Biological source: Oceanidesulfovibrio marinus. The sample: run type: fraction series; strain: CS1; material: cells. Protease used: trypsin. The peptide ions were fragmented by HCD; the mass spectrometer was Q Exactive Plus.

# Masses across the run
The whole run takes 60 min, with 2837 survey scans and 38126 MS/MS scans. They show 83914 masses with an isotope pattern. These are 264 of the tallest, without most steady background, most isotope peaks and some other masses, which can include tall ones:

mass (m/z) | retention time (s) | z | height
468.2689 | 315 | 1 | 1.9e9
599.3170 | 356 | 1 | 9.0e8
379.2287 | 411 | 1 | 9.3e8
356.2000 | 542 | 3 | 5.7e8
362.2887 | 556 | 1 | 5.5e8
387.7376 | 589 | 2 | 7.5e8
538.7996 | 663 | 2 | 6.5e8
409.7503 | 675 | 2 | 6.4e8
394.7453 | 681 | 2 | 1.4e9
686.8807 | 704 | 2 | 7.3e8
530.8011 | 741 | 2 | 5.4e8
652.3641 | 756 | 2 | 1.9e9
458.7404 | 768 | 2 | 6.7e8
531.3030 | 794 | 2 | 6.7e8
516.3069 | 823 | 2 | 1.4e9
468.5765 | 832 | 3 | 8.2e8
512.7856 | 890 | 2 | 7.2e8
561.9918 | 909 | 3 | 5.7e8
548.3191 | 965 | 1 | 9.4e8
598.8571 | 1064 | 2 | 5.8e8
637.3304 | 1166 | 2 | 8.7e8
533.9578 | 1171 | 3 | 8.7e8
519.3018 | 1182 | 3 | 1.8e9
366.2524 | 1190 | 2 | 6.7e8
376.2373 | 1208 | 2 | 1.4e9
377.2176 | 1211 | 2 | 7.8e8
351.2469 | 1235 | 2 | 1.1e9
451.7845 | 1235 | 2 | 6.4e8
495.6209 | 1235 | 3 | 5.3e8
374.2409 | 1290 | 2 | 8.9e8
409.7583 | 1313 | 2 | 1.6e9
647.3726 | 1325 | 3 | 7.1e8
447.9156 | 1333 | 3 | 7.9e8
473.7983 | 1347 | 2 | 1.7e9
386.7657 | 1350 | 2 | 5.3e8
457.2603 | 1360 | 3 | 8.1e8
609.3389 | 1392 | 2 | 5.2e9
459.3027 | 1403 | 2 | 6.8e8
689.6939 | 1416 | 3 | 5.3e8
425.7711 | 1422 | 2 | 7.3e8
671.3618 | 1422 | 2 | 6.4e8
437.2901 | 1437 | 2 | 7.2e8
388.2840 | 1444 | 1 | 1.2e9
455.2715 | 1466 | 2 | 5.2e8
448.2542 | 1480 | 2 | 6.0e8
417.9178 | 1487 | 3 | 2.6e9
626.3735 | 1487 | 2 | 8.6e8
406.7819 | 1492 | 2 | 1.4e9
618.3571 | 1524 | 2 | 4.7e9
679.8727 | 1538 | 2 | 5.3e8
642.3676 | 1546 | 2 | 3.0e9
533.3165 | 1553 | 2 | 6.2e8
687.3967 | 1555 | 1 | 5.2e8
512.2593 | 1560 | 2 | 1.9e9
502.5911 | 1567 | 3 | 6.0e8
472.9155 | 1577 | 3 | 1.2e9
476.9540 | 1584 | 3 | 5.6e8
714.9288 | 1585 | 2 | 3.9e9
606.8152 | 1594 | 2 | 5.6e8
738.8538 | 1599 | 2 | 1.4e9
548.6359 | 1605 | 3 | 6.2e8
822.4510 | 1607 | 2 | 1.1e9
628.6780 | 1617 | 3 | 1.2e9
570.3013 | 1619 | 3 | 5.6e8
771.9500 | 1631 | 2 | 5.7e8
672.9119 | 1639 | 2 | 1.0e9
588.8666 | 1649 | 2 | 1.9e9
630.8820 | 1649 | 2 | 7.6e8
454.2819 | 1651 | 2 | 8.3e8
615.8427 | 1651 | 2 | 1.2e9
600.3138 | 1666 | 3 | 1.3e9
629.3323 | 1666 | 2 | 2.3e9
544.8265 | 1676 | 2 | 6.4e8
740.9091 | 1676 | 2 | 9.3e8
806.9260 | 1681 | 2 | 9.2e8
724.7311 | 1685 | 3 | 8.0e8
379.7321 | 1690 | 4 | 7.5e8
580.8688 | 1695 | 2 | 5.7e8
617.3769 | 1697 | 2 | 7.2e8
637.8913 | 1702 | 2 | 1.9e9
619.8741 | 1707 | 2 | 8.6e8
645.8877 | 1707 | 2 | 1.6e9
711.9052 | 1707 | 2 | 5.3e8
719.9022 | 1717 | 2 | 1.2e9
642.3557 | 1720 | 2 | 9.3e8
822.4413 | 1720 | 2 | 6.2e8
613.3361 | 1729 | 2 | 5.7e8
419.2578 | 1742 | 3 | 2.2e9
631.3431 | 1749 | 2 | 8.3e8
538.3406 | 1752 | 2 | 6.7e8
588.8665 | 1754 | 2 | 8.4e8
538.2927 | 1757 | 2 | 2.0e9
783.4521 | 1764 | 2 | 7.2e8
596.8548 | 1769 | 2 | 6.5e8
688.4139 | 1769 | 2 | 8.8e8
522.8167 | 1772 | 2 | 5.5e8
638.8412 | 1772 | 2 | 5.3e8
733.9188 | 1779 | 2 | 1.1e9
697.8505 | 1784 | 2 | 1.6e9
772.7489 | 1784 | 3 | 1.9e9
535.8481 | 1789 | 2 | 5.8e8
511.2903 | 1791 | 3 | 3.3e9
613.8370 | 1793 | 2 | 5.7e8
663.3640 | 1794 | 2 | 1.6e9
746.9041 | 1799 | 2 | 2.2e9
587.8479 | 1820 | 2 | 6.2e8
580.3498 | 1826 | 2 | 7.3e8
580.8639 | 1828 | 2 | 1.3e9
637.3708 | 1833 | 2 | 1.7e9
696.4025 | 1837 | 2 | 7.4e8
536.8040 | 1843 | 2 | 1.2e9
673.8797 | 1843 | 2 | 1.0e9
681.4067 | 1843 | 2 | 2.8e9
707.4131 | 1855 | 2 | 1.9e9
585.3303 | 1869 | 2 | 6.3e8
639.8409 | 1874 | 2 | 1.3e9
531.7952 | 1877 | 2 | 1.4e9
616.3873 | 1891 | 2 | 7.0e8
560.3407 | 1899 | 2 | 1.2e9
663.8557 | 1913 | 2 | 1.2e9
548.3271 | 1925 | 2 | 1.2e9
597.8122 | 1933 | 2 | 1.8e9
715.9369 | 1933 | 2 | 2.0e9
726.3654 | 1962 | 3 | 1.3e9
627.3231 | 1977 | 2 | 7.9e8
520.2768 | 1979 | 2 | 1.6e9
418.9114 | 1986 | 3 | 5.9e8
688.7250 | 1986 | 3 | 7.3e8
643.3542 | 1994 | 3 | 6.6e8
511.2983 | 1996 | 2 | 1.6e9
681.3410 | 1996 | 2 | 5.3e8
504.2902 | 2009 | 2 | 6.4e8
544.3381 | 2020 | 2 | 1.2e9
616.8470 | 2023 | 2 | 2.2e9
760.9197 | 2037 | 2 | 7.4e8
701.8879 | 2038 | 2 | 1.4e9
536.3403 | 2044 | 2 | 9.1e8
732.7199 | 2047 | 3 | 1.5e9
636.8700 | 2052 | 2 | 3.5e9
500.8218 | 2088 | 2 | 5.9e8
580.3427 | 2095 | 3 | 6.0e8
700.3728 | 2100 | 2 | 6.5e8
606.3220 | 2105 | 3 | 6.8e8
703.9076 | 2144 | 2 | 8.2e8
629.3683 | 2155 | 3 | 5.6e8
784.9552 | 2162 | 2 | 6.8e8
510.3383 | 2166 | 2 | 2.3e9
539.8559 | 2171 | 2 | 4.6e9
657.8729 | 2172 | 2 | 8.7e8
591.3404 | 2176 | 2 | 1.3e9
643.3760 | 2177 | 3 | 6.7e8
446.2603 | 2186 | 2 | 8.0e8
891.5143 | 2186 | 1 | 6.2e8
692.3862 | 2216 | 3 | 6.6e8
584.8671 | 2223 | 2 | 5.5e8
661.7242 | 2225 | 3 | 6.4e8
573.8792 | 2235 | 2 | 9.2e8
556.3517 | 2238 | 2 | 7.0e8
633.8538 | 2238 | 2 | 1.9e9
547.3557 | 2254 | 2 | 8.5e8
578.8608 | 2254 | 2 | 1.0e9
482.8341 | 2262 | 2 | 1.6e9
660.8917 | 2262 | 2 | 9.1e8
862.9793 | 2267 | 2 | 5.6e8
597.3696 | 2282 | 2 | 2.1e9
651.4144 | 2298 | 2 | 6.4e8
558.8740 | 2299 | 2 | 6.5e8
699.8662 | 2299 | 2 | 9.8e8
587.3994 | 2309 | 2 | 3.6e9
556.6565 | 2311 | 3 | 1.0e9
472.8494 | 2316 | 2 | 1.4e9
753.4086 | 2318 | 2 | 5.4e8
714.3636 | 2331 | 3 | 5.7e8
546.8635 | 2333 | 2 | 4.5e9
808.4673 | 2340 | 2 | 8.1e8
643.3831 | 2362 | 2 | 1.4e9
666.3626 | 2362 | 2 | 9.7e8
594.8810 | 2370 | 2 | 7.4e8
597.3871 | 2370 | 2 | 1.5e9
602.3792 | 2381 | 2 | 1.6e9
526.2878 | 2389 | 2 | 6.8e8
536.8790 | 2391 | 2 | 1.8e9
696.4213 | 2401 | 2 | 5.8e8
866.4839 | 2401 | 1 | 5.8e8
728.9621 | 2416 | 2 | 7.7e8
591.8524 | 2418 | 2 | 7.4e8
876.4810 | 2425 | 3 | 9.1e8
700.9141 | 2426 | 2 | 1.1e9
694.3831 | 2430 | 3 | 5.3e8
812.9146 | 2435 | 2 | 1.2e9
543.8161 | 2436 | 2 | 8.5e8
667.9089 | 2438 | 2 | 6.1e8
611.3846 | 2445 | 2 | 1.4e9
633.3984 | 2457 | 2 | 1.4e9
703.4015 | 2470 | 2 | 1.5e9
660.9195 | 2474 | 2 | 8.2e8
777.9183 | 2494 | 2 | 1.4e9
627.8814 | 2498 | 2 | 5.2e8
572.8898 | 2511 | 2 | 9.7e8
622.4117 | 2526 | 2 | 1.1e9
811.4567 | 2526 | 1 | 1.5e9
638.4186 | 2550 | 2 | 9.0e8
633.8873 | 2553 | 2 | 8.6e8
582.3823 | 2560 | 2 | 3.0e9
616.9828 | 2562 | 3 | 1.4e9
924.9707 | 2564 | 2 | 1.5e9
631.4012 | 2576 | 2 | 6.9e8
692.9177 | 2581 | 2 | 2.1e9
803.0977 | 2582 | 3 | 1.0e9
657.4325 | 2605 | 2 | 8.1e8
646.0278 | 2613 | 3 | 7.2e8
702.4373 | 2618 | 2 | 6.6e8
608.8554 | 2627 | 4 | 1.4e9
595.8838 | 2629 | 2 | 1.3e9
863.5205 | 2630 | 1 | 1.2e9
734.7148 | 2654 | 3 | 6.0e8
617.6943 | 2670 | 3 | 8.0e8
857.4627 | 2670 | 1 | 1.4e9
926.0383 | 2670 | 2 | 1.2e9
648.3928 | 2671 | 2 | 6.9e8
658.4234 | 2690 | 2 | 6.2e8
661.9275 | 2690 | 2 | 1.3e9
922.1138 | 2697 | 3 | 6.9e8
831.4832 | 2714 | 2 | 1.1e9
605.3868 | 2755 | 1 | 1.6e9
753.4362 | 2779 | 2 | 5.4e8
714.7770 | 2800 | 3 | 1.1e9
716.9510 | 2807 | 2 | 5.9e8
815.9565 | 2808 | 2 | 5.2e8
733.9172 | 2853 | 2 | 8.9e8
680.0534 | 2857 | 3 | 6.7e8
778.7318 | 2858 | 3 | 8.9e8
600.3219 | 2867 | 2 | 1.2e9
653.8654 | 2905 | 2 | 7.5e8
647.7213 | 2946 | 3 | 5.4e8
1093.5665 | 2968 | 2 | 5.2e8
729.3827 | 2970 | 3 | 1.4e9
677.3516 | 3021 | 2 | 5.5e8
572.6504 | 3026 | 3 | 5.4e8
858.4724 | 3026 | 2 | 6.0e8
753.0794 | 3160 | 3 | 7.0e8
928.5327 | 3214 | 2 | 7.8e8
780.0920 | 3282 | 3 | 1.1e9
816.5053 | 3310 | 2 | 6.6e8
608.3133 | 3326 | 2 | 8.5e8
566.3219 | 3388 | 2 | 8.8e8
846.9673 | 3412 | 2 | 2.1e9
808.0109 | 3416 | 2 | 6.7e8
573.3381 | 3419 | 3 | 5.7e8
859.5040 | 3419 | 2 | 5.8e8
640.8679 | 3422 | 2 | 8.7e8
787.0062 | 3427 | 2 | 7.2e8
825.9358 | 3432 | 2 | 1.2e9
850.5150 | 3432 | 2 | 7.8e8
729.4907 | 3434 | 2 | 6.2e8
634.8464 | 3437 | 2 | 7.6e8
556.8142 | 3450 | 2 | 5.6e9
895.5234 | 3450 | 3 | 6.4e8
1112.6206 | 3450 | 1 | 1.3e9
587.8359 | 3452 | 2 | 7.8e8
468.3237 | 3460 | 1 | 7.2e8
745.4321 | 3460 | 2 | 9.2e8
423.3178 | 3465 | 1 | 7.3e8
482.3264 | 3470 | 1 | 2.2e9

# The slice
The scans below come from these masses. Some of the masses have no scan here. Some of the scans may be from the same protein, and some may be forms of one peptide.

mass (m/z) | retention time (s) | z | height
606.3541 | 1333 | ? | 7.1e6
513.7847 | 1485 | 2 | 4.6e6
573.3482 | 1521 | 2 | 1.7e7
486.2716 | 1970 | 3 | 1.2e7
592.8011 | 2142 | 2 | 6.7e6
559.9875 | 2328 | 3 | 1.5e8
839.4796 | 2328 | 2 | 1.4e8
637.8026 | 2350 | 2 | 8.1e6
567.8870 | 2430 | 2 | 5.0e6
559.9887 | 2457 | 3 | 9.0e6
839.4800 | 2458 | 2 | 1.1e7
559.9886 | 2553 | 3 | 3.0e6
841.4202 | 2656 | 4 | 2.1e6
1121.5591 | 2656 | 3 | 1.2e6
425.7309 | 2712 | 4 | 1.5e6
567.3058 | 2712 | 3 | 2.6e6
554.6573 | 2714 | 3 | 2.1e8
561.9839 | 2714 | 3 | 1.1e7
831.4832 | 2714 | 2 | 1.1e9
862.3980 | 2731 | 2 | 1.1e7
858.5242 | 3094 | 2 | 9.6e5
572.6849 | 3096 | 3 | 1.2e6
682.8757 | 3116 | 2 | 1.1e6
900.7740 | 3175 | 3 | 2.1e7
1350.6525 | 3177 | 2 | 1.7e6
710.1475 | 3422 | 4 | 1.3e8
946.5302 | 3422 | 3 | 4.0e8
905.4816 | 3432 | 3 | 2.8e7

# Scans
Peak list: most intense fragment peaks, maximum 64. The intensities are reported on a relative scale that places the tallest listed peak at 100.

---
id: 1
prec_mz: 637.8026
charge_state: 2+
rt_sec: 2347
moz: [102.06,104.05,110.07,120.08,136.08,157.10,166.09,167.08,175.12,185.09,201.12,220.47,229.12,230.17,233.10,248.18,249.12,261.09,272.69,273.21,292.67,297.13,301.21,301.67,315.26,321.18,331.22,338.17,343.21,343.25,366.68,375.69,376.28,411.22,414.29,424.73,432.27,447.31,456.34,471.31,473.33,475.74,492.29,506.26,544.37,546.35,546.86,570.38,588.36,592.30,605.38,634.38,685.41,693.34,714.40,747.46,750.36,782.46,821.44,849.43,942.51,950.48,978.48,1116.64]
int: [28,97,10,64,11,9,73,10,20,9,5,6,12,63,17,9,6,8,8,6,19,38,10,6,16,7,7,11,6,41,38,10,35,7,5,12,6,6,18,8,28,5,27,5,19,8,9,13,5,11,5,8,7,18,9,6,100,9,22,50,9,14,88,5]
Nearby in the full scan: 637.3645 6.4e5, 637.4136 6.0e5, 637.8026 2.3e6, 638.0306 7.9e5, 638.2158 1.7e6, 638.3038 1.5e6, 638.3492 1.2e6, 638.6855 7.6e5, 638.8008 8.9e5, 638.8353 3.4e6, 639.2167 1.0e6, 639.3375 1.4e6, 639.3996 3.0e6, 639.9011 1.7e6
Rank 1: [TMT6plex]-TTC[Carbamidomethyl]TGVEMF [very strong]
From: Elongation factor Tu (tuf, A0ABX6NCX7)
Identified fragments: {"102.06": "Imm-E", "104.05": "Imm-M", "120.08": "Imm-F", "157.10": "int(GV)", "166.09": "y1", "201.12": "int(VE-CO)", "229.12": "int(VE)", "230.17": "tag ion", "233.10": "int(EM-CO)", "261.09": "int(EM)", "297.13": "y2", "331.22": "b1", "432.27": "b2", "592.30": "b3", "693.34": "b4", "750.36": "b5", "821.44": "a6", "849.43": "b6", "950.48": "a7", "978.48": "b7"}

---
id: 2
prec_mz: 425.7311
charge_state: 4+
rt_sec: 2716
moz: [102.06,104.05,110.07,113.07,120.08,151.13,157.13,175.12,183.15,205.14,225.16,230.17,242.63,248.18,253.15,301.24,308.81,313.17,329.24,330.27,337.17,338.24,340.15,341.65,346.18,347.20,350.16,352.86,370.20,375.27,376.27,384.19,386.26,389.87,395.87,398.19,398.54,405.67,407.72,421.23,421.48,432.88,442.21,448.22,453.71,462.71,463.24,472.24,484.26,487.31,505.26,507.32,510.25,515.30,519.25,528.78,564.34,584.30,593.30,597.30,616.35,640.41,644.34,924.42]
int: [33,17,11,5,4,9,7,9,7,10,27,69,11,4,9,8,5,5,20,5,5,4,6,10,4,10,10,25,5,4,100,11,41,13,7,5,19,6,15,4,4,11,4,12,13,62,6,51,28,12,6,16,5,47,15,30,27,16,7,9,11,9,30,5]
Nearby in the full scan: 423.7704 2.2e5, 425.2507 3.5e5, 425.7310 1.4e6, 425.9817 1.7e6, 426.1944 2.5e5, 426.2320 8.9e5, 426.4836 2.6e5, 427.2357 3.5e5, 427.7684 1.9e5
Rank 1: no confident match

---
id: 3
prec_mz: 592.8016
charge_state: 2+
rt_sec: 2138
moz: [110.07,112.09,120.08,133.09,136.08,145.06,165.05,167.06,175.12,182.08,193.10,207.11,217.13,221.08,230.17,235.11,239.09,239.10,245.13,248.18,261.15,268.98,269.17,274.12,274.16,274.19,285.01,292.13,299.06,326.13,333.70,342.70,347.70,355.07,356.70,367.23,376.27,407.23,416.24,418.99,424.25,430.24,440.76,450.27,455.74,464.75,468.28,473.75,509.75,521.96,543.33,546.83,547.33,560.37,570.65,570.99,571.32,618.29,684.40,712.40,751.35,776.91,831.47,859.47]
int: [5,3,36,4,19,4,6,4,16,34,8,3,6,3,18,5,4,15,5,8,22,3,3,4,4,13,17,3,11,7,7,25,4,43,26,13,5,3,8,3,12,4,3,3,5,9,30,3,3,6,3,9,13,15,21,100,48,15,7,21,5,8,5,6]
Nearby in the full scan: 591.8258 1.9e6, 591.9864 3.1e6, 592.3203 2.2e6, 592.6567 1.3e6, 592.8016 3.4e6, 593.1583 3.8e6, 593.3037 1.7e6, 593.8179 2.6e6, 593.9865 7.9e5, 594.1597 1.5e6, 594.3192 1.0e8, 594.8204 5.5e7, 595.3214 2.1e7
Rank 1: [TMT6plex]-HTPFFSGY [very strong]
From: Elongation factor Tu (tuf, A0ABX6NCX7)
Identified fragments: {"110.07": "Imm-H", "120.08": "Imm-F", "136.08": "Imm-Y", "182.08": "y1", "230.17": "tag ion", "239.10": "y2", "274.12": "int(FSG-H2O)", "292.13": "int(FSG)", "326.13": "y3", "347.70": "b4-H2O++", "356.70": "b4++", "367.23": "b1", "430.24": "b5++", "450.27": "b2-H2O", "464.75": "b6-H2O++", "468.28": "b2", "473.75": "b6++", "684.40": "a4", "712.40": "b4", "831.47": "a5", "859.47": "b5"}

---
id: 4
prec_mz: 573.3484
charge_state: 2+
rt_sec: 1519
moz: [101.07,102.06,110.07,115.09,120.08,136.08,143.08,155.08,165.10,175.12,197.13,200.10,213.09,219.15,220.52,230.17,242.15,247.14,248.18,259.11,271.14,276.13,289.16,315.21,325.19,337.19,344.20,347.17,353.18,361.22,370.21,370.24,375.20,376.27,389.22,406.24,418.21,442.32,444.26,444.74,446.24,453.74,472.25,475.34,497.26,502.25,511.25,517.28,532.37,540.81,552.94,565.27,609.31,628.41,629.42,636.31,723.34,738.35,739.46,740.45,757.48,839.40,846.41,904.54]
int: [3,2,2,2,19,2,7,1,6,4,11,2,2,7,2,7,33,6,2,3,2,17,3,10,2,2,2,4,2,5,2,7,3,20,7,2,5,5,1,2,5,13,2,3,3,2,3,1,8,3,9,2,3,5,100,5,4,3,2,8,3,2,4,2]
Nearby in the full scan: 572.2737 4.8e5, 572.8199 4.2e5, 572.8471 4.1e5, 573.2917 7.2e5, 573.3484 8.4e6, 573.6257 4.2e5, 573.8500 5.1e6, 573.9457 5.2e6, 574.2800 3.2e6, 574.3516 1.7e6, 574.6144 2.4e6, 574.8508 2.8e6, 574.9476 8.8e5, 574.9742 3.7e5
Rank 1: AAVFQPGVK[TMT6plex] [very strong]
From: Catalase (E8L03_01040, A0ABX6NAH3)
Identified fragments: {"101.07": "Imm-Q", "115.09": "a2", "120.08": "Imm-F", "143.08": "b2", "155.08": "int(PG)", "219.15": "int(VF-CO)", "230.17": "tag ion", "242.15": "b3", "247.14": "int(VF)", "276.13": "int(FQ)", "315.21": "y4++", "361.22": "a4", "375.20": "int(VFQ)", "376.27": "y1", "389.22": "b4", "444.26": "y6-NH3++", "446.24": "int(AVFQ)", "472.25": "int(VFQP)", "475.34": "y2", "517.28": "b5", "532.37": "y3", "629.42": "y4", "740.45": "y5-NH3", "757.48": "y5", "904.54": "y6"}

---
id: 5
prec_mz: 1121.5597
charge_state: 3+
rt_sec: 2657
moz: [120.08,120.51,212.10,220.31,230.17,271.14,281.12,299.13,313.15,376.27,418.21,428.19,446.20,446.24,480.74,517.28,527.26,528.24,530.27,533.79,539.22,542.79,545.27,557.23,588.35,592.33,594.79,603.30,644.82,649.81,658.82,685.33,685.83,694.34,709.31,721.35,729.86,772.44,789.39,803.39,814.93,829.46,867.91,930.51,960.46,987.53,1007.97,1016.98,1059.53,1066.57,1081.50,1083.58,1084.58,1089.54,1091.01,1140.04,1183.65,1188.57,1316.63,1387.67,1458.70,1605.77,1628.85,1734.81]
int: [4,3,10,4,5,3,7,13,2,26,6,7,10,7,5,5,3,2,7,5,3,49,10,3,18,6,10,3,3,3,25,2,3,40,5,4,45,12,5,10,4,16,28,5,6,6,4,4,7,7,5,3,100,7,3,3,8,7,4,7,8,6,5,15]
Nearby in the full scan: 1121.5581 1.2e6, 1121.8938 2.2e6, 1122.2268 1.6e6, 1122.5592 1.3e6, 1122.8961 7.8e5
Rank 1: [TMT6plex]-TDFHTEVEQAAFEPNSFVPGTGPSPDK[TMT6plex] [very strong]
From: Catalase (E8L03_01040, A0ABX6NAH3)
Identified fragments: {"120.08": "Imm-F", "212.10": "int(PN)", "230.17": "tag ion", "271.14": "int(QAA)", "281.12": "int(PNS-H2O)", "299.13": "int(PNS)", "313.15": "int(PGTG)", "376.27": "y1", "418.21": "int(QAAF)", "446.20": "int(PNSF)", "446.24": "b2", "480.74": "b6++", "530.27": "b7++", "533.79": "y9-H2O++", "542.79": "y9++", "545.27": "int(PNSFV)", "588.35": "y3", "592.33": "y10++", "594.79": "b8++", "649.81": "b9-H2O++", "658.82": "b9++", "685.33": "b10-H2O++", "685.83": "b10-NH3++", "694.34": "b10++", "721.35": "b11-NH3++", "729.86": "b11++", "772.44": "y5", "803.39": "b12++", "814.93": "y14++", "829.46": "y6", "867.91": "b13++", "930.51": "y7", "960.46": "b6", "987.53": "y8", "1007.97": "b16-H2O++", "1016.98": "b16++", "1059.53": "b7", "1066.57": "y9-H2O", "1081.50": "b17-H2O++", "1084.58": "y9", "1140.04": "b18++", "1183.65": "y10", "1188.57": "b8", "1316.63": "b9", "1387.67": "b10", "1458.70": "b11", "1605.77": "b12", "1628.85": "y14", "1734.81": "b13"}

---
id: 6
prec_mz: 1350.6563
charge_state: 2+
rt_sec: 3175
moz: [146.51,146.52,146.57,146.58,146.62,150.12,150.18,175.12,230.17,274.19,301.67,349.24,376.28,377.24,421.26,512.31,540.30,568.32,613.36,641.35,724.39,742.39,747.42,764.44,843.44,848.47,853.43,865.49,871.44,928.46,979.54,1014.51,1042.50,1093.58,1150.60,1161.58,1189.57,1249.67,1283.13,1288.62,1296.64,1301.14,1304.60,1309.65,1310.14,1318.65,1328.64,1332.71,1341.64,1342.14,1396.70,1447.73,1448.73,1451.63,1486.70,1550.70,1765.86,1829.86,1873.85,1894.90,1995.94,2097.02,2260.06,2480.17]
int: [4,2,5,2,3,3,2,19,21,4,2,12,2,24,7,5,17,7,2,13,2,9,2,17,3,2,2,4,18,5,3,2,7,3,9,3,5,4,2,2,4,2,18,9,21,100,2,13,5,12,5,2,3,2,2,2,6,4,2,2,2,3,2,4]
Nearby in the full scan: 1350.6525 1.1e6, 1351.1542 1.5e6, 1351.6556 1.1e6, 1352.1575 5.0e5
Rank 1: [TMT6plex]-FYTTEGNFDM[Oxidation]VGNNTPVFFVR [very strong]
From: Catalase (E8L03_01040, A0ABX6NAH3)
Identified fragments: {"175.12": "y1", "230.17": "tag ion", "274.19": "y2", "349.24": "a1", "377.24": "b1", "421.26": "y3", "512.31": "a2", "540.30": "b2", "568.32": "y4", "613.36": "a3", "641.35": "b3", "724.39": "b4-H2O", "742.39": "b4", "747.42": "y6-NH3", "764.44": "y6", "843.44": "a5", "848.47": "y7-NH3", "853.43": "b5-H2O", "865.49": "y7", "871.44": "b5", "928.46": "b6", "979.54": "y8", "1014.51": "a7", "1042.50": "b7", "1093.58": "y9", "1150.60": "y10", "1161.58": "a8", "1189.57": "b8", "1249.67": "y11", "1304.60": "b9", "1318.65": "precursor-CH4SO++", "1332.71": "y12-CH4SO", "1341.64": "precursor-H2O++", "1342.14": "precursor-NH3++", "1396.70": "y12", "1447.73": "y13-CH4SO", "1448.73": "y13-CH4SO isotope", "1451.63": "b10", "1486.70": "b11-CH4SO", "1550.70": "b11", "1765.86": "y16-CH4SO", "1829.86": "y16", "1894.90": "y17-CH4SO", "1995.94": "y18-CH4SO", "2260.06": "y20-CH4SO"}

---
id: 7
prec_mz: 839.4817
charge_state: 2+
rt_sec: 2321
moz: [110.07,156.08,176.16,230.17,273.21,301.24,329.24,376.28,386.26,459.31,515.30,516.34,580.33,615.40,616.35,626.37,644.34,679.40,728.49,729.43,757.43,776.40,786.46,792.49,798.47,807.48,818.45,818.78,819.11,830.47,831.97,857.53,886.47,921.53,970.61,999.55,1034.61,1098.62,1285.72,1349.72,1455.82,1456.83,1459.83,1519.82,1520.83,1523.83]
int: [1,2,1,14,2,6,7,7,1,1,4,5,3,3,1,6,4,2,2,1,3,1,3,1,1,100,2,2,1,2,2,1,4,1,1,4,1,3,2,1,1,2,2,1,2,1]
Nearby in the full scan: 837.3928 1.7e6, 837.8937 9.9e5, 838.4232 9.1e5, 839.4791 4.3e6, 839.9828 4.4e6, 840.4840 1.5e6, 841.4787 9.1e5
Rank 1: [TMT6plex]-VGEEIEIVGM[Oxidation]K[TMT6plex] [very strong]
From: Elongation factor Tu (tuf, A0ABX6NCX7)
Identified fragments: {"230.17": "tag ion", "301.24": "a1", "329.24": "b1", "376.28": "y1", "386.26": "b2", "459.31": "y2-CH4SO", "515.30": "b3", "516.34": "y3-CH4SO", "580.33": "y3", "615.40": "y4-CH4SO", "616.35": "a4", "644.34": "b4", "679.40": "y4", "728.49": "y5-CH4SO", "757.43": "b5", "792.49": "y5", "807.48": "precursor-CH4SO++", "830.47": "precursor-H2O++", "857.53": "y6-CH4SO", "886.47": "b6", "921.53": "y6", "970.61": "y7-CH4SO", "999.55": "b7", "1034.61": "y7", "1098.62": "b8", "1285.72": "y10-CH4SO", "1349.72": "y10"}

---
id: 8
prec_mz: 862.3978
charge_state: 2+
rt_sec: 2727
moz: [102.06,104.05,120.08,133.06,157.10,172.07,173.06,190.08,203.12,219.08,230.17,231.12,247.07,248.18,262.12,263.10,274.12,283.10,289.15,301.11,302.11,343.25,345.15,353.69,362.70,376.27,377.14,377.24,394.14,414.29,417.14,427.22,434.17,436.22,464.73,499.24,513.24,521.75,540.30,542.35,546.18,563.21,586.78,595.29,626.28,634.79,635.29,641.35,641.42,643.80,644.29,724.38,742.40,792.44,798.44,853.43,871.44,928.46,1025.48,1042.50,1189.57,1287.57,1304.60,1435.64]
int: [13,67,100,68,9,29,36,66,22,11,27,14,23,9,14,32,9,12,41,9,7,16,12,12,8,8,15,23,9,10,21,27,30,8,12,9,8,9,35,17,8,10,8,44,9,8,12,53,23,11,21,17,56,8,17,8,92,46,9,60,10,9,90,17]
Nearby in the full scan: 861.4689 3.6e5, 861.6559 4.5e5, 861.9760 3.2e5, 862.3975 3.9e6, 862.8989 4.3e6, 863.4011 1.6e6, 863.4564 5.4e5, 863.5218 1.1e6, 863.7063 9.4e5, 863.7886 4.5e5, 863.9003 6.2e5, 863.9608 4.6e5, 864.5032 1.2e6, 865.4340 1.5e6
Compared with scan 6, the neutral mass is about 976.52 Da lighter. Shared peaks include scan 6's b2, b3, b4, b5, b6, b7, b8 and b9.
Rank 1: [TMT6plex]-FYTTEGNFDMVGN [very strong]
From: Catalase (E8L03_01040, A0ABX6NAH3)
Identified fragments: {"102.06": "Imm-E", "104.05": "Imm-M", "120.08": "Imm-F", "133.06": "y1", "157.10": "int(VG)", "172.07": "y2-H2O", "173.06": "y2-NH3", "190.08": "y2", "203.12": "int(MV-CO)", "219.08": "int(DM-CO)", "230.17": "tag ion", "231.12": "int(MV)", "247.07": "int(DM)", "262.12": "int(NF)", "263.10": "int(FD)", "283.10": "int(EGN-H2O)", "289.15": "y3", "301.11": "int(EGN)", "377.14": "int(NFD)", "377.24": "b1", "394.14": "int(FDM)", "434.17": "int(GNFD)", "540.30": "b2", "641.35": "b3", "724.38": "b4-H2O", "742.40": "b4", "853.43": "b5-H2O", "871.44": "b5", "928.46": "b6", "1025.48": "b7-NH3", "1042.50": "b7", "1189.57": "b8", "1287.57": "b9-NH3", "1304.60": "b9", "1435.64": "b10"}

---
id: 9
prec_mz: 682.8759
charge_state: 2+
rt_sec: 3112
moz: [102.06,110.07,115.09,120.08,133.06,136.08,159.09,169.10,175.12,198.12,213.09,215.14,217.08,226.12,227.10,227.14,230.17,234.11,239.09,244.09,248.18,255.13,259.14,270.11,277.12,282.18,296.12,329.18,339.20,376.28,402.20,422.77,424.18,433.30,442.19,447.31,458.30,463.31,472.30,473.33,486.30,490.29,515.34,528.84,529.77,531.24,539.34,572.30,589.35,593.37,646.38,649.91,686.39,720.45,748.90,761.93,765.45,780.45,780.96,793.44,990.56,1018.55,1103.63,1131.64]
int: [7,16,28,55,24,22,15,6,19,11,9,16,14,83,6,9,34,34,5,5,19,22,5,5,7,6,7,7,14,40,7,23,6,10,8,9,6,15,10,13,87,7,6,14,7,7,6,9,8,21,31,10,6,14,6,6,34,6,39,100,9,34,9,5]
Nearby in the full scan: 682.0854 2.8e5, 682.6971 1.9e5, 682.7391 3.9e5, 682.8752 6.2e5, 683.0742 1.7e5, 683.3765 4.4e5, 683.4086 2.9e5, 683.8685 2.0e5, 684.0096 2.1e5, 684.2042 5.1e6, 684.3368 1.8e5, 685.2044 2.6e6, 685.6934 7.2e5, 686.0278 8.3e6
Rank 1: not identified

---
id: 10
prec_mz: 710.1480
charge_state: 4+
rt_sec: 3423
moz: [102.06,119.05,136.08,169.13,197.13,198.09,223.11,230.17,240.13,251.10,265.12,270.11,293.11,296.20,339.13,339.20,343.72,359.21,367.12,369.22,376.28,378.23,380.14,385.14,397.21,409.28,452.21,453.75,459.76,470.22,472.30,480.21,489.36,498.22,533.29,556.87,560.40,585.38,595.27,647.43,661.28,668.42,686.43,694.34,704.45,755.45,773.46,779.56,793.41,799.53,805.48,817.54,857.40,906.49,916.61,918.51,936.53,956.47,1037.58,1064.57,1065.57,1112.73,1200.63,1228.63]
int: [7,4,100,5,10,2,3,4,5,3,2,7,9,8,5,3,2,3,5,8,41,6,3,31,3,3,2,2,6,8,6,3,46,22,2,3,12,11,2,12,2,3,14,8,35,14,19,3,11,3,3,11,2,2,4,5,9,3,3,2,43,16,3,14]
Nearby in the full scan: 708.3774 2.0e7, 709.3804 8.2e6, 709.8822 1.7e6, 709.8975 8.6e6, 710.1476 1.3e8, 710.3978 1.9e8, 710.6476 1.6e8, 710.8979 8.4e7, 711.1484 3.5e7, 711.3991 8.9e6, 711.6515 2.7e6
Rank 1: [TMT6plex]-ELLTSYEYPGDDIPVVLGSALK[TMT6plex] [very strong]
From: Elongation factor Tu (tuf, A0ABX6NCX7)
Identified fragments: {"102.06": "Imm-E", "136.08": "Imm-Y", "169.13": "int(PV-CO)", "197.13": "int(PV)", "223.11": "int(SY-CO)", "230.17": "tag ion", "251.10": "int(SY)", "265.12": "int(YE-CO)", "270.11": "int(PGD)", "293.11": "int(YE)", "296.20": "int(PVV)", "343.72": "y5-H2O++", "359.21": "b1", "376.28": "y1", "380.14": "int(SYE)", "385.14": "int(PGDD)", "409.28": "int(IPVV)", "472.30": "b2", "489.36": "y2", "498.22": "int(PGDDI)", "556.87": "y9++", "560.40": "y3", "585.38": "b3", "595.27": "int(PGDDIP)", "647.43": "y4", "668.42": "b4-H2O", "686.43": "b4", "704.45": "y5", "755.45": "b5-H2O", "773.46": "b5", "799.53": "y6-H2O", "805.48": "y14++", "817.54": "y6", "916.61": "y7", "918.51": "b6-H2O", "936.53": "b6", "1037.58": "a7", "1065.57": "b7", "1112.73": "y9", "1200.63": "a8", "1228.63": "b8"}

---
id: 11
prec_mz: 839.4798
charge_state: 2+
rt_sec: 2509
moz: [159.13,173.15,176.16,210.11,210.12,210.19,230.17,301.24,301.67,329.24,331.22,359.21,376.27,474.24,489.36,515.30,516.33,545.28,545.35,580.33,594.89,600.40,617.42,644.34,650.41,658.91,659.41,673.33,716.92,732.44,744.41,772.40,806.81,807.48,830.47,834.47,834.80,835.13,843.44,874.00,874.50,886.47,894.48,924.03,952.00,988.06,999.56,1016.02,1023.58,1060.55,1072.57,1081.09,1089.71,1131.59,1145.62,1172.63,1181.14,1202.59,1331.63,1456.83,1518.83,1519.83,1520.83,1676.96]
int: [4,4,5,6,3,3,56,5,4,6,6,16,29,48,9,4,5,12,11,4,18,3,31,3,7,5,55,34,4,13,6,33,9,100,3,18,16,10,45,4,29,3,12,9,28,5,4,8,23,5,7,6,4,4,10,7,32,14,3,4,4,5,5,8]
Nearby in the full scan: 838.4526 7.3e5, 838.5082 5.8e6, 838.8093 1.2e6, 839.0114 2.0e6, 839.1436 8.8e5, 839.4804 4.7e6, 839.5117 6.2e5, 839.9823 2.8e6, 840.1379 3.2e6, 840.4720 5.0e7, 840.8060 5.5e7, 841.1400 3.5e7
Same precursor as scan 7, but 3 min later. Recurring here: that scan's b1, b3, b4, b6, b7, y1 and y3.
Rank 1: [TMT6plex]-VGEEIEIVGM[Oxidation]K[TMT6plex] [strong]
From: Elongation factor Tu (tuf, A0ABX6NCX7)
Identified fragments: {"230.17": "tag ion", "301.24": "a1", "329.24": "b1", "376.27": "y1", "515.30": "b3", "516.33": "y3-CH4SO", "580.33": "y3", "644.34": "b4", "807.48": "precursor-CH4SO++", "830.47": "precursor-H2O++", "886.47": "b6", "999.56": "b7"}
Probably co-isolated: [TMT6plex]-EDAQVAPFDEVK[TMT6plex]DQLK[TMT6plex] (3+), giving b2 474.24, y2 489.36, b3 545.28, y3 617.42, b4 673.33, y4 732.44, b5 772.40, b6 843.44, y5 1089.71, b9 1202.59, b10 1331.63, y10 1676.96

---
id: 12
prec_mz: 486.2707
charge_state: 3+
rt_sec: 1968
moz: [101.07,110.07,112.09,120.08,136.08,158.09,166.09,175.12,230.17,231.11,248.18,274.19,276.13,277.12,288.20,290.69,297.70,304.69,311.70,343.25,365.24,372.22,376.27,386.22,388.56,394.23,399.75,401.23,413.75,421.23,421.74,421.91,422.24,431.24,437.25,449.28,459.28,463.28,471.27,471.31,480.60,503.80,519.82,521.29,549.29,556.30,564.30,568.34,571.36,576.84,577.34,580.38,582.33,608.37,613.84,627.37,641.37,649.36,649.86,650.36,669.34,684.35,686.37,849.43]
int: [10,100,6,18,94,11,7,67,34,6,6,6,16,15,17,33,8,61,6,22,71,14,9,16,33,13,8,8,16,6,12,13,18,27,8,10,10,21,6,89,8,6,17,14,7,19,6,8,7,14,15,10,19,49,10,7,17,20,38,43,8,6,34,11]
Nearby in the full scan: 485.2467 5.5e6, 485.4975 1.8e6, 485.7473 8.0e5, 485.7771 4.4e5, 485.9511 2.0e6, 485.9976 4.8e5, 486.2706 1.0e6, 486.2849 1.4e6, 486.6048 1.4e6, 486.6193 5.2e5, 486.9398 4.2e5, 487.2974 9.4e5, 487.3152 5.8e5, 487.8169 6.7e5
Rank 1: unassigned

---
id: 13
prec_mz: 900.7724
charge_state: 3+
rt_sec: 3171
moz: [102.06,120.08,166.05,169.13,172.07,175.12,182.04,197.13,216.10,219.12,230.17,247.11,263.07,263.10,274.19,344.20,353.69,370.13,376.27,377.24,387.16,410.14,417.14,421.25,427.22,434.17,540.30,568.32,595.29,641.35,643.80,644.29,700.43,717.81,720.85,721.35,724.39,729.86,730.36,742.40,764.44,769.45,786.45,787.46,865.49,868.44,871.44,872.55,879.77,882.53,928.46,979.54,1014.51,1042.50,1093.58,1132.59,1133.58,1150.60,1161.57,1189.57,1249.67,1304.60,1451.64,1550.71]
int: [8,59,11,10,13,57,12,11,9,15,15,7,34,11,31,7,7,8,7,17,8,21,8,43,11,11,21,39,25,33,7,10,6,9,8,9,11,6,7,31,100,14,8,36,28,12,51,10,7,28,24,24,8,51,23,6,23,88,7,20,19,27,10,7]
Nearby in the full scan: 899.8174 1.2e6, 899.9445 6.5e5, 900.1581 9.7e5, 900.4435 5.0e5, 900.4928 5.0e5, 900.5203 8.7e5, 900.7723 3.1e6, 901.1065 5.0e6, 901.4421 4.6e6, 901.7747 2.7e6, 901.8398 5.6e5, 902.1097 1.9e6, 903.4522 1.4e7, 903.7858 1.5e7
The same neutral mass as scan 6, at another charge and at about the same time. Shared peaks include scan 6's y3, y4, y6, y7, y8, y9, y10 and y11.
Rank 1: [TMT6plex]-FYTTEGNFDM[Oxidation]VGNNTPVFFVR [very strong]
From: Catalase (E8L03_01040, A0ABX6NAH3)
Identified fragments: {"102.06": "Imm-E", "120.08": "Imm-F", "169.13": "int(PV-CO)", "172.07": "int(GN)", "175.12": "y1", "197.13": "int(PV)", "216.10": "int(NT)", "219.12": "int(M[Oxidation]V-CO)", "230.17": "tag ion", "247.11": "int(M[Oxidation]V)", "263.07": "int(DM[Oxidation])", "263.10": "int(FD)", "274.19": "y2", "344.20": "int(PVF)", "377.24": "b1", "387.16": "int(GNNT)", "410.14": "int(FDM[Oxidation])", "421.25": "y3", "434.17": "int(GNFD)", "540.30": "b2", "568.32": "y4", "641.35": "b3", "724.39": "b4-H2O", "742.40": "b4", "764.44": "y6", "865.49": "y7", "871.44": "b5", "928.46": "b6", "979.54": "y8", "1014.51": "a7", "1042.50": "b7", "1093.58": "y9", "1132.59": "y10-H2O", "1133.58": "y10-NH3", "1150.60": "y10", "1161.57": "a8", "1189.57": "b8", "1249.67": "y11", "1304.60": "b9", "1451.64": "b10", "1550.71": "b11"}

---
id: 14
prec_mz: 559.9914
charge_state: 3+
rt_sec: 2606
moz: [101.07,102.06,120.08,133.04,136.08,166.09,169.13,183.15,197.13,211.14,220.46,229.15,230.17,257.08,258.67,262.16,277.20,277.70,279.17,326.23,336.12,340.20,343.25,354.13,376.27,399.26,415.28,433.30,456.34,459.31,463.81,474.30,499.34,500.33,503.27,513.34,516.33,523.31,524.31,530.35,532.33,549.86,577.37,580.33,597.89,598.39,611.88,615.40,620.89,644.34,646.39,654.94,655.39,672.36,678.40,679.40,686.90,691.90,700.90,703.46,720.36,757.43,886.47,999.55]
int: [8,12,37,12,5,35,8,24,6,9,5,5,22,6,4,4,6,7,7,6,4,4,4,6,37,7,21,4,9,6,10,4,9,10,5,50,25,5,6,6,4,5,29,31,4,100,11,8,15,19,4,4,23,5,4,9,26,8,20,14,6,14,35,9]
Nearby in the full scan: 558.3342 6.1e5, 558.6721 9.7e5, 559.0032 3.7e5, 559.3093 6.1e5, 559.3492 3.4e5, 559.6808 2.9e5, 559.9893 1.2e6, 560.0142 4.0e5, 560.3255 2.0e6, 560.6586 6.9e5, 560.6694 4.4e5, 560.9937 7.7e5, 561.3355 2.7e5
The same neutral mass as scan 7, at another charge, but 5 min later. Shared peaks include scan 7's b4, b5, b6, b7, y1, y3 and y4.
Rank 1: [TMT6plex]-VGEEIEIVGM[Oxidation]K[TMT6plex] [very strong]
From: Elongation factor Tu (tuf, A0ABX6NCX7)
Identified fragments: {"102.06": "Imm-E", "230.17": "tag ion", "262.16": "y2++", "340.20": "y4++", "376.27": "y1", "459.31": "y2-CH4SO", "516.33": "y3-CH4SO", "523.31": "y2", "580.33": "y3", "615.40": "y4-CH4SO", "644.34": "b4", "679.40": "y4", "757.43": "b5", "886.47": "b6", "999.55": "b7"}

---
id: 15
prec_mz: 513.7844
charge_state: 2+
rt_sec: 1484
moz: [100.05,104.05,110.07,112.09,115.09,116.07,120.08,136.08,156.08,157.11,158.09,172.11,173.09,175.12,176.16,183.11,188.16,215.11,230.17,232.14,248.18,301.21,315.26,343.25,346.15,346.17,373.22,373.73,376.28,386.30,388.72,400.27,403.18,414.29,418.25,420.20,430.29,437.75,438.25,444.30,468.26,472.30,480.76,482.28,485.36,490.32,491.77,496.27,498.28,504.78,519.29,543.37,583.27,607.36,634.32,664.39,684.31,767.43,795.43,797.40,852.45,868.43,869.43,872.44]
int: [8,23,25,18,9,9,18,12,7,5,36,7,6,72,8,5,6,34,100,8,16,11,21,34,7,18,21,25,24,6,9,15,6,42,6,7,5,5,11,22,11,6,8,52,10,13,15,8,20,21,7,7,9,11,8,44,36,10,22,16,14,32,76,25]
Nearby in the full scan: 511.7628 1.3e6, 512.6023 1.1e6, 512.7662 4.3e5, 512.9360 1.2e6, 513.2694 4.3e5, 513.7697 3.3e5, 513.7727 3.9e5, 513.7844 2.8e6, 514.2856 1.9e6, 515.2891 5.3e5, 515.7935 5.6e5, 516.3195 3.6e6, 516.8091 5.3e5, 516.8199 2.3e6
Rank 1: [TMT6plex]-LTYGMGR [very strong]
From: Cation transporter (E8L03_00085, A0ABX6NC74)
Identified fragments: {"104.05": "Imm-M", "112.09": "Imm-R-NH3", "136.08": "Imm-Y", "157.11": "y1-H2O", "158.09": "y1-NH3", "175.12": "y1", "215.11": "y2-NH3", "230.17": "tag ion", "232.14": "y2", "315.26": "a1", "343.25": "b1", "346.15": "y3-NH3", "403.18": "y4-NH3", "420.20": "y4", "444.30": "b2", "504.78": "precursor-H2O++", "583.27": "y5", "607.36": "b3", "664.39": "b4", "684.31": "y6", "767.43": "a5", "795.43": "b5", "852.45": "b6"}

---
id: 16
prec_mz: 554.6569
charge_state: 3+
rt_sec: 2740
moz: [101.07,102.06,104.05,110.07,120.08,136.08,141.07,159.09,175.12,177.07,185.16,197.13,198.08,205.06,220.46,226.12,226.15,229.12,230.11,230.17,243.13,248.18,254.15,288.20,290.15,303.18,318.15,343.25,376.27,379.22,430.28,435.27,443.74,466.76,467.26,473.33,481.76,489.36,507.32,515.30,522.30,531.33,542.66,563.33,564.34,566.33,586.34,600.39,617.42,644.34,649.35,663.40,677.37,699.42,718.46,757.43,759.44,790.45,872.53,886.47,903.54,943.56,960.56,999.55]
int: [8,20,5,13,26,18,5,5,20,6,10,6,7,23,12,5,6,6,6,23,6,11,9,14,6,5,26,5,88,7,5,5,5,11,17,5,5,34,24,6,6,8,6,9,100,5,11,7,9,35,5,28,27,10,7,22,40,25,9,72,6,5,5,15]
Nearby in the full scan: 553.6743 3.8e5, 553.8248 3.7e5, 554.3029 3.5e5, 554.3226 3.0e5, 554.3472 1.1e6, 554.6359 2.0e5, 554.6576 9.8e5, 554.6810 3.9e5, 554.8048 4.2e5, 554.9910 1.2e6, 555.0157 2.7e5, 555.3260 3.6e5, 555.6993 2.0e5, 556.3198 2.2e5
Relative to scan 11, the neutral mass is about 16.00 Da lighter. Shared peaks include that scan's b3, b4, b6, b7 and y1. Shifted by that mass: that scan's y3 to 564.34.
Rank 1: [TMT6plex]-VGEEIEIVGMK[TMT6plex] [very strong]
From: Elongation factor Tu (tuf, A0ABX6NCX7)
Identified fragments: {"102.06": "Imm-E", "104.05": "Imm-M", "230.17": "tag ion", "376.27": "y1", "507.32": "y2", "515.30": "b3", "564.34": "y3", "644.34": "b4", "663.40": "y4", "757.43": "b5", "886.47": "b6", "999.55": "b7"}

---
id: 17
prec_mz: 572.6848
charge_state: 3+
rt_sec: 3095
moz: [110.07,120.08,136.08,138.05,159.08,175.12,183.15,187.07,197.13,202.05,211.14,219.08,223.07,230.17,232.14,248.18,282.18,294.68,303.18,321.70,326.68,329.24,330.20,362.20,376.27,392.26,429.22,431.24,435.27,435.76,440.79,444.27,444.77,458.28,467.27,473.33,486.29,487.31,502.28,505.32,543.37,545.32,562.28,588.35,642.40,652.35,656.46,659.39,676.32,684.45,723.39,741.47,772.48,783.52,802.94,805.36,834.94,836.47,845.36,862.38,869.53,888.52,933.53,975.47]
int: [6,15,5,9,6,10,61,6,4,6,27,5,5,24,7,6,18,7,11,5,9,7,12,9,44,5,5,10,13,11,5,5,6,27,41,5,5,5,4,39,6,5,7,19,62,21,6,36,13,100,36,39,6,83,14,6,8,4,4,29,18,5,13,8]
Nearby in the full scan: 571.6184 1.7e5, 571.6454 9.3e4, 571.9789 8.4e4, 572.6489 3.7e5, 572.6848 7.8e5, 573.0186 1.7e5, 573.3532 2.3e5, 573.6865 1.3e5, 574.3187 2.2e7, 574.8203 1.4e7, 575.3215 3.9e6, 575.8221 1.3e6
Rank 1: [TMT6plex]-VELIVPIAM[Oxidation]EK[TMT6plex] [very strong]
From: Elongation factor Tu (tuf, A0ABX6NCX7)
Identified fragments: {"183.15": "int(PI-CO)", "197.13": "int(VP)", "211.14": "int(PI)", "219.08": "int(AM[Oxidation])", "230.17": "tag ion", "282.18": "int(PIA)", "294.68": "y3-CH4SO++", "326.68": "y3++", "329.24": "b1", "330.20": "y4-CH4SO++", "362.20": "y4++", "376.27": "y1", "429.22": "int(PIAM[Oxidation])", "435.27": "y6-CH4SO++", "458.28": "b2", "467.27": "y6++", "487.31": "y2-H2O", "505.32": "y2", "543.37": "a3", "588.35": "y3-CH4SO", "652.35": "y3", "656.46": "a4", "659.39": "y4-CH4SO", "684.45": "b4", "723.39": "y4", "772.48": "y5-CH4SO", "783.52": "b5", "836.47": "y5", "869.53": "y6-CH4SO", "933.53": "y6"}

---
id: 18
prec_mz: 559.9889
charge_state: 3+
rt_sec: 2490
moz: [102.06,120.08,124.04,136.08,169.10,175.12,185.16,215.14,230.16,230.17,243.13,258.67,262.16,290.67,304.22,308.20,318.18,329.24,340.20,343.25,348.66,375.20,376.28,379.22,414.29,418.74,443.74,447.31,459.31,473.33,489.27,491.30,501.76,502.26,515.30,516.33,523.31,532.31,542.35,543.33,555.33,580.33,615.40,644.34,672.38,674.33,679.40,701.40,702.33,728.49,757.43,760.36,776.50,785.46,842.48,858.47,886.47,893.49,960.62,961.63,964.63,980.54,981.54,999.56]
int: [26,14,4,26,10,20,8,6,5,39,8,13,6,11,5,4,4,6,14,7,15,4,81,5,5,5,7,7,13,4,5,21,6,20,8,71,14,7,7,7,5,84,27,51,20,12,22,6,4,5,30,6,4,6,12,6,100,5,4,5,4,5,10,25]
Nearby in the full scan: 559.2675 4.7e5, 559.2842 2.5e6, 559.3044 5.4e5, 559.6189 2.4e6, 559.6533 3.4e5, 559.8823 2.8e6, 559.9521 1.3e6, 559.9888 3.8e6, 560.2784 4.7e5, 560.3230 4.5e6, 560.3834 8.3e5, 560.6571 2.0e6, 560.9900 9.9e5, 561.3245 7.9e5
Same neutral mass as scan 11, at another charge and at about the same time. Shared peaks include scan 11's b1, b3, b4, b6, b7, y1 and y3.
Rank 1: [TMT6plex]-VGEEIEIVGM[Oxidation]K[TMT6plex] [very strong]
From: Elongation factor Tu (tuf, A0ABX6NCX7)
Identified fragments: {"102.06": "Imm-E", "215.14": "int(EI-CO)", "230.16": "y2-CH4SO++", "230.17": "tag ion", "243.13": "int(EI)", "258.67": "y3-CH4SO++", "262.16": "y2++", "290.67": "y3++", "308.20": "y4-CH4SO++", "329.24": "b1", "340.20": "y4++", "376.28": "y1", "459.31": "y2-CH4SO", "515.30": "b3", "516.33": "y3-CH4SO", "523.31": "y2", "580.33": "y3", "615.40": "y4-CH4SO", "644.34": "b4", "679.40": "y4", "728.49": "y5-CH4SO", "757.43": "b5", "858.47": "a6", "886.47": "b6", "981.54": "b7-H2O", "999.56": "b7"}

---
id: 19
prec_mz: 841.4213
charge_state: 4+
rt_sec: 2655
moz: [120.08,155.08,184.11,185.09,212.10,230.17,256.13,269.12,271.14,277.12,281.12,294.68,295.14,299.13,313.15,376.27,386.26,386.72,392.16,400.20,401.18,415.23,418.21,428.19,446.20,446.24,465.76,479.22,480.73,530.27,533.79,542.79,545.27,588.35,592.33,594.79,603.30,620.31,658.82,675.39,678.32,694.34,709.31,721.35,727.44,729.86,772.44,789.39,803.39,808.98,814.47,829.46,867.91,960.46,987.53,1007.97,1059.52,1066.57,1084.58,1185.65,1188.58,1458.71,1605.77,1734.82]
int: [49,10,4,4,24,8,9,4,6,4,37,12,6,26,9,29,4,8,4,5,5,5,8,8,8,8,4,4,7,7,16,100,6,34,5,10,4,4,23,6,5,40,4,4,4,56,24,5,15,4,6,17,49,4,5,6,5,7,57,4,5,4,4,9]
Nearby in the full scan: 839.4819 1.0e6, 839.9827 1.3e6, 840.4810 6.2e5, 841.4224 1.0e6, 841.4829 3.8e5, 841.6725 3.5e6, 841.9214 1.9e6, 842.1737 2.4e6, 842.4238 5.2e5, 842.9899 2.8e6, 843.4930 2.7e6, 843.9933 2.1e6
The same neutral mass as scan 5, in a different charge state and at about the same time. Recurring here: scan 5's y1, y3, y5, y6, y8, y9, y9++ and y10++.
Rank 1: [TMT6plex]-TDFHTEVEQAAFEPNSFVPGTGPSPDK[TMT6plex] [very strong]
From: Catalase (E8L03_01040, A0ABX6NAH3)
Identified fragments: {"120.08": "Imm-F", "155.08": "int(PG)", "184.11": "int(PN-CO)", "185.09": "int(PS)", "212.10": "int(PN)", "230.17": "tag ion", "256.13": "int(PGT)", "271.14": "int(QAA)", "277.12": "int(FE)", "281.12": "int(PNS-H2O)", "294.68": "y3++", "299.13": "int(PNS)", "313.15": "int(PGTG)", "376.27": "y1", "386.72": "y5++", "415.23": "y6++", "418.21": "int(QAAF)", "446.20": "int(PNSF)", "446.24": "b2", "465.76": "y7++", "480.73": "b6++", "530.27": "b7++", "533.79": "y9-H2O++", "542.79": "y9++", "545.27": "int(PNSFV)", "588.35": "y3", "592.33": "y10++", "594.79": "b8++", "658.82": "b9++", "675.39": "y4", "694.34": "b10++", "721.35": "b11-NH3++", "729.86": "b11++", "772.44": "y5", "803.39": "b12++", "829.46": "y6", "867.91": "b13++", "960.46": "b6", "987.53": "y8", "1007.97": "b16-H2O++", "1059.52": "b7", "1066.57": "y9-H2O", "1084.58": "y9", "1188.58": "b8", "1458.71": "b11", "1605.77": "b12", "1734.82": "b13"}

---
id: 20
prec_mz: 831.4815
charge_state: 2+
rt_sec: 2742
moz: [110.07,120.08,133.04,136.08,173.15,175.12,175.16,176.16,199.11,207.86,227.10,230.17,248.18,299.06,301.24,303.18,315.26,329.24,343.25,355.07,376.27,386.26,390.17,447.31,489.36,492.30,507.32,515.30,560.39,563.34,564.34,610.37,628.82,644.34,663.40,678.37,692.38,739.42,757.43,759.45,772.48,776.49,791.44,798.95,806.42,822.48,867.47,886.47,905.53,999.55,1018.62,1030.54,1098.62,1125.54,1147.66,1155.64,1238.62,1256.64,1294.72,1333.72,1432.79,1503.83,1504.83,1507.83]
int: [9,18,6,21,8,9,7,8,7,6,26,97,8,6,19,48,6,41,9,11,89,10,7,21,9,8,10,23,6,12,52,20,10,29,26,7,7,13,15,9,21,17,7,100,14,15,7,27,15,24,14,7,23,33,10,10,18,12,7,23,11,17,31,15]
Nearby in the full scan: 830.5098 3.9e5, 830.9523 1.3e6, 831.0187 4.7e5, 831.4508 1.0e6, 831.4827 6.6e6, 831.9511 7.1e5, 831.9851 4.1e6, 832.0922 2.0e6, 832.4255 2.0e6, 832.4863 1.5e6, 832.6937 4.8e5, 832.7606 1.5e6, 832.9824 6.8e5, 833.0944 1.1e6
The same neutral mass as scan 16, in a different charge state and at about the same time. Recurring here: scan 16's b4, b5, b6, b7, y1, y2, y3 and y4.
Rank 1: [TMT6plex]-VGEEIEIVGMK[TMT6plex] [very strong]
From: Elongation factor Tu (tuf, A0ABX6NCX7)
Identified fragments: {"230.17": "tag ion", "301.24": "a1", "329.24": "b1", "376.27": "y1", "386.26": "b2", "507.32": "y2", "515.30": "b3", "564.34": "y3", "644.34": "b4", "663.40": "y4", "739.42": "b5-H2O", "757.43": "b5", "776.49": "y5", "822.48": "precursor-H2O++", "886.47": "b6", "905.53": "y6", "999.55": "b7", "1018.62": "y7", "1098.62": "b8", "1147.66": "y8", "1155.64": "b9", "1333.72": "y10"}

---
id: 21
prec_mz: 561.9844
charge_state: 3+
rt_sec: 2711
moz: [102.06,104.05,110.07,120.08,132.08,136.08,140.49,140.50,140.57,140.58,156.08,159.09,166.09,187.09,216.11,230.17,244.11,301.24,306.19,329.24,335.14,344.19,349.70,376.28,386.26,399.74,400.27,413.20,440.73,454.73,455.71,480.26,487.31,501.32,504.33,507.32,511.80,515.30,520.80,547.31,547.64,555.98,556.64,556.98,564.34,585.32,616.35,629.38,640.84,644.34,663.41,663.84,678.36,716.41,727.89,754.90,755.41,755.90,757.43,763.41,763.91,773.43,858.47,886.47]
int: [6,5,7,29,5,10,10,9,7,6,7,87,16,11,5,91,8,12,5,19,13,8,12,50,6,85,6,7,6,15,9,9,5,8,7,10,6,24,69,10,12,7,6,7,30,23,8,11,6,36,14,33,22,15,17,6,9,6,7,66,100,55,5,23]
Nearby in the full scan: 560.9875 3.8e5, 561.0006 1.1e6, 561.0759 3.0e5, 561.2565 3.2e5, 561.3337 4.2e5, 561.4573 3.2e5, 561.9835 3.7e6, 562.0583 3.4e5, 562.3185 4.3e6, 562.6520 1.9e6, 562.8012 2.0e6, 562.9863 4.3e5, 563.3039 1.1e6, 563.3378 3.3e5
Rank 1: unidentified

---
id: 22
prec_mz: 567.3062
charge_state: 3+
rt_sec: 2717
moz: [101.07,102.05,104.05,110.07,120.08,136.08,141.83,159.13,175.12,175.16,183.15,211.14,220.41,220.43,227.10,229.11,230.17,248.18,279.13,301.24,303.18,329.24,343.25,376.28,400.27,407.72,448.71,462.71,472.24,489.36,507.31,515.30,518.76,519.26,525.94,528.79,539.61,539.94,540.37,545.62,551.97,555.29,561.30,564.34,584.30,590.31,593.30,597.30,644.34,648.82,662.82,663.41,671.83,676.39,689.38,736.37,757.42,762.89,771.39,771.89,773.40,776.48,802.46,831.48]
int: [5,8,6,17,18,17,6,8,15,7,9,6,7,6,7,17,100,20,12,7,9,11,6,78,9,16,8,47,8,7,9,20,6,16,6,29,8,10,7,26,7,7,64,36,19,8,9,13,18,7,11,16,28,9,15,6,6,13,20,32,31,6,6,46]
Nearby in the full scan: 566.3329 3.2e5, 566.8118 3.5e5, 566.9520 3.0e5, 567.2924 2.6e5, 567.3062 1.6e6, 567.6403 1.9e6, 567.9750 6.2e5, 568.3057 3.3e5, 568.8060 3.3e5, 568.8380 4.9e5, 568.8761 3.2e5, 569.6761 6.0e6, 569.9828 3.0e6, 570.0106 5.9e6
Against scan 16, this peptide measures about 37.95 Da heavier. Shared peaks include that scan's b3, b4, b5, y1, y2, y3 and y4.
Rank 1: [TMT6plex]-VGEEIEIVGMK[TMT6plex] with a calcium ion in place of two protons (+37.947 Da) (unlocalised) [strong]
From: Elongation factor Tu (tuf, A0ABX6NCX7)
Identified fragments: {"102.05": "Imm-E", "104.05": "Imm-M", "230.17": "tag ion", "301.24": "a1", "329.24": "b1", "376.28": "y1", "472.24": "y6++", "507.31": "y2", "515.30": "b3", "528.79": "y7++", "561.30": "precursor-H2O+++", "564.34": "y3", "584.30": "y8-H2O++", "593.30": "y8++", "644.34": "b4", "648.82": "y9-H2O++", "663.41": "y4", "757.42": "b5", "776.48": "y5"}

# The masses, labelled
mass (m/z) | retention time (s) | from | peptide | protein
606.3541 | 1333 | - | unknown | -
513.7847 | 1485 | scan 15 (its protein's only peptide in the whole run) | [TMT6plex]-LTYGMGR | Cation transporter (A0ABX6NC74) (rests on one peptide)
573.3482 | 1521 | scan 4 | AAVFQPGVK[TMT6plex] | Catalase (A0ABX6NAH3)
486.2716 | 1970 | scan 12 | unknown | -
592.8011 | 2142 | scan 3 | [TMT6plex]-HTPFFSGY | tuf
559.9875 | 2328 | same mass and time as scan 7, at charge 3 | [TMT6plex]-VGEEIEIVGM[Oxidation]K[TMT6plex] | tuf
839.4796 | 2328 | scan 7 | [TMT6plex]-VGEEIEIVGM[Oxidation]K[TMT6plex] | tuf
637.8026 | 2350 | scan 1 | [TMT6plex]-TTC[Carbamidomethyl]TGVEMF | tuf
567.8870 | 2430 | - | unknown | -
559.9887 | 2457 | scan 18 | [TMT6plex]-VGEEIEIVGM[Oxidation]K[TMT6plex] | tuf
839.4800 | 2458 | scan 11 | [TMT6plex]-VGEEIEIVGM[Oxidation]K[TMT6plex] | tuf
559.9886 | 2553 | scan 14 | [TMT6plex]-VGEEIEIVGM[Oxidation]K[TMT6plex] | tuf
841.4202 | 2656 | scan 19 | [TMT6plex]-TDFHTEVEQAAFEPNSFVPGTGPSPDK[TMT6plex] | Catalase (A0ABX6NAH3)
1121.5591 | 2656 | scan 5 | [TMT6plex]-TDFHTEVEQAAFEPNSFVPGTGPSPDK[TMT6plex] | Catalase (A0ABX6NAH3)
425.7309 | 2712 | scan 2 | unknown | -
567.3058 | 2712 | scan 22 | [TMT6plex]-VGEEIEIVGMK[TMT6plex] + a calcium ion in place of two protons (+37.947 Da) (site open) | tuf
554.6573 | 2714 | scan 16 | [TMT6plex]-VGEEIEIVGMK[TMT6plex] | tuf
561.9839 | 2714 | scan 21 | unknown | -
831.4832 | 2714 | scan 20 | [TMT6plex]-VGEEIEIVGMK[TMT6plex] | tuf
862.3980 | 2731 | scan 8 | [TMT6plex]-FYTTEGNFDMVGN | Catalase (A0ABX6NAH3)
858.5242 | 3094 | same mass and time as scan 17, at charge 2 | [TMT6plex]-VELIVPIAM[Oxidation]EK[TMT6plex] | tuf
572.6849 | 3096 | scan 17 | [TMT6plex]-VELIVPIAM[Oxidation]EK[TMT6plex] | tuf
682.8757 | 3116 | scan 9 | unknown | -
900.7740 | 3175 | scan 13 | [TMT6plex]-FYTTEGNFDM[Oxidation]VGNNTPVFFVR | Catalase (A0ABX6NAH3)
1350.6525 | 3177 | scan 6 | [TMT6plex]-FYTTEGNFDM[Oxidation]VGNNTPVFFVR | Catalase (A0ABX6NAH3)
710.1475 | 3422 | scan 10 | [TMT6plex]-ELLTSYEYPGDDIPVVLGSALK[TMT6plex] | tuf
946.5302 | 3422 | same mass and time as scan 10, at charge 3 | [TMT6plex]-ELLTSYEYPGDDIPVVLGSALK[TMT6plex] | tuf
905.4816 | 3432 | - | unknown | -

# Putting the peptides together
- Scans 1, 3, 7, 10, 11, 14, 16, 17, 18, 20 and 22: 5 peptides of Elongation factor Tu (tuf, A0ABX6NCX7). These scans cover residues 156-177, 242-252, 257-265, 323-330 and 364-374 of its 397 residues.
- Scans 4, 5, 6, 8, 13 and 19: 4 peptides of Catalase (E8L03_01040, A0ABX6NAH3). These scans cover residues 78-86, 116-136 and 303-329 of its 483 residues.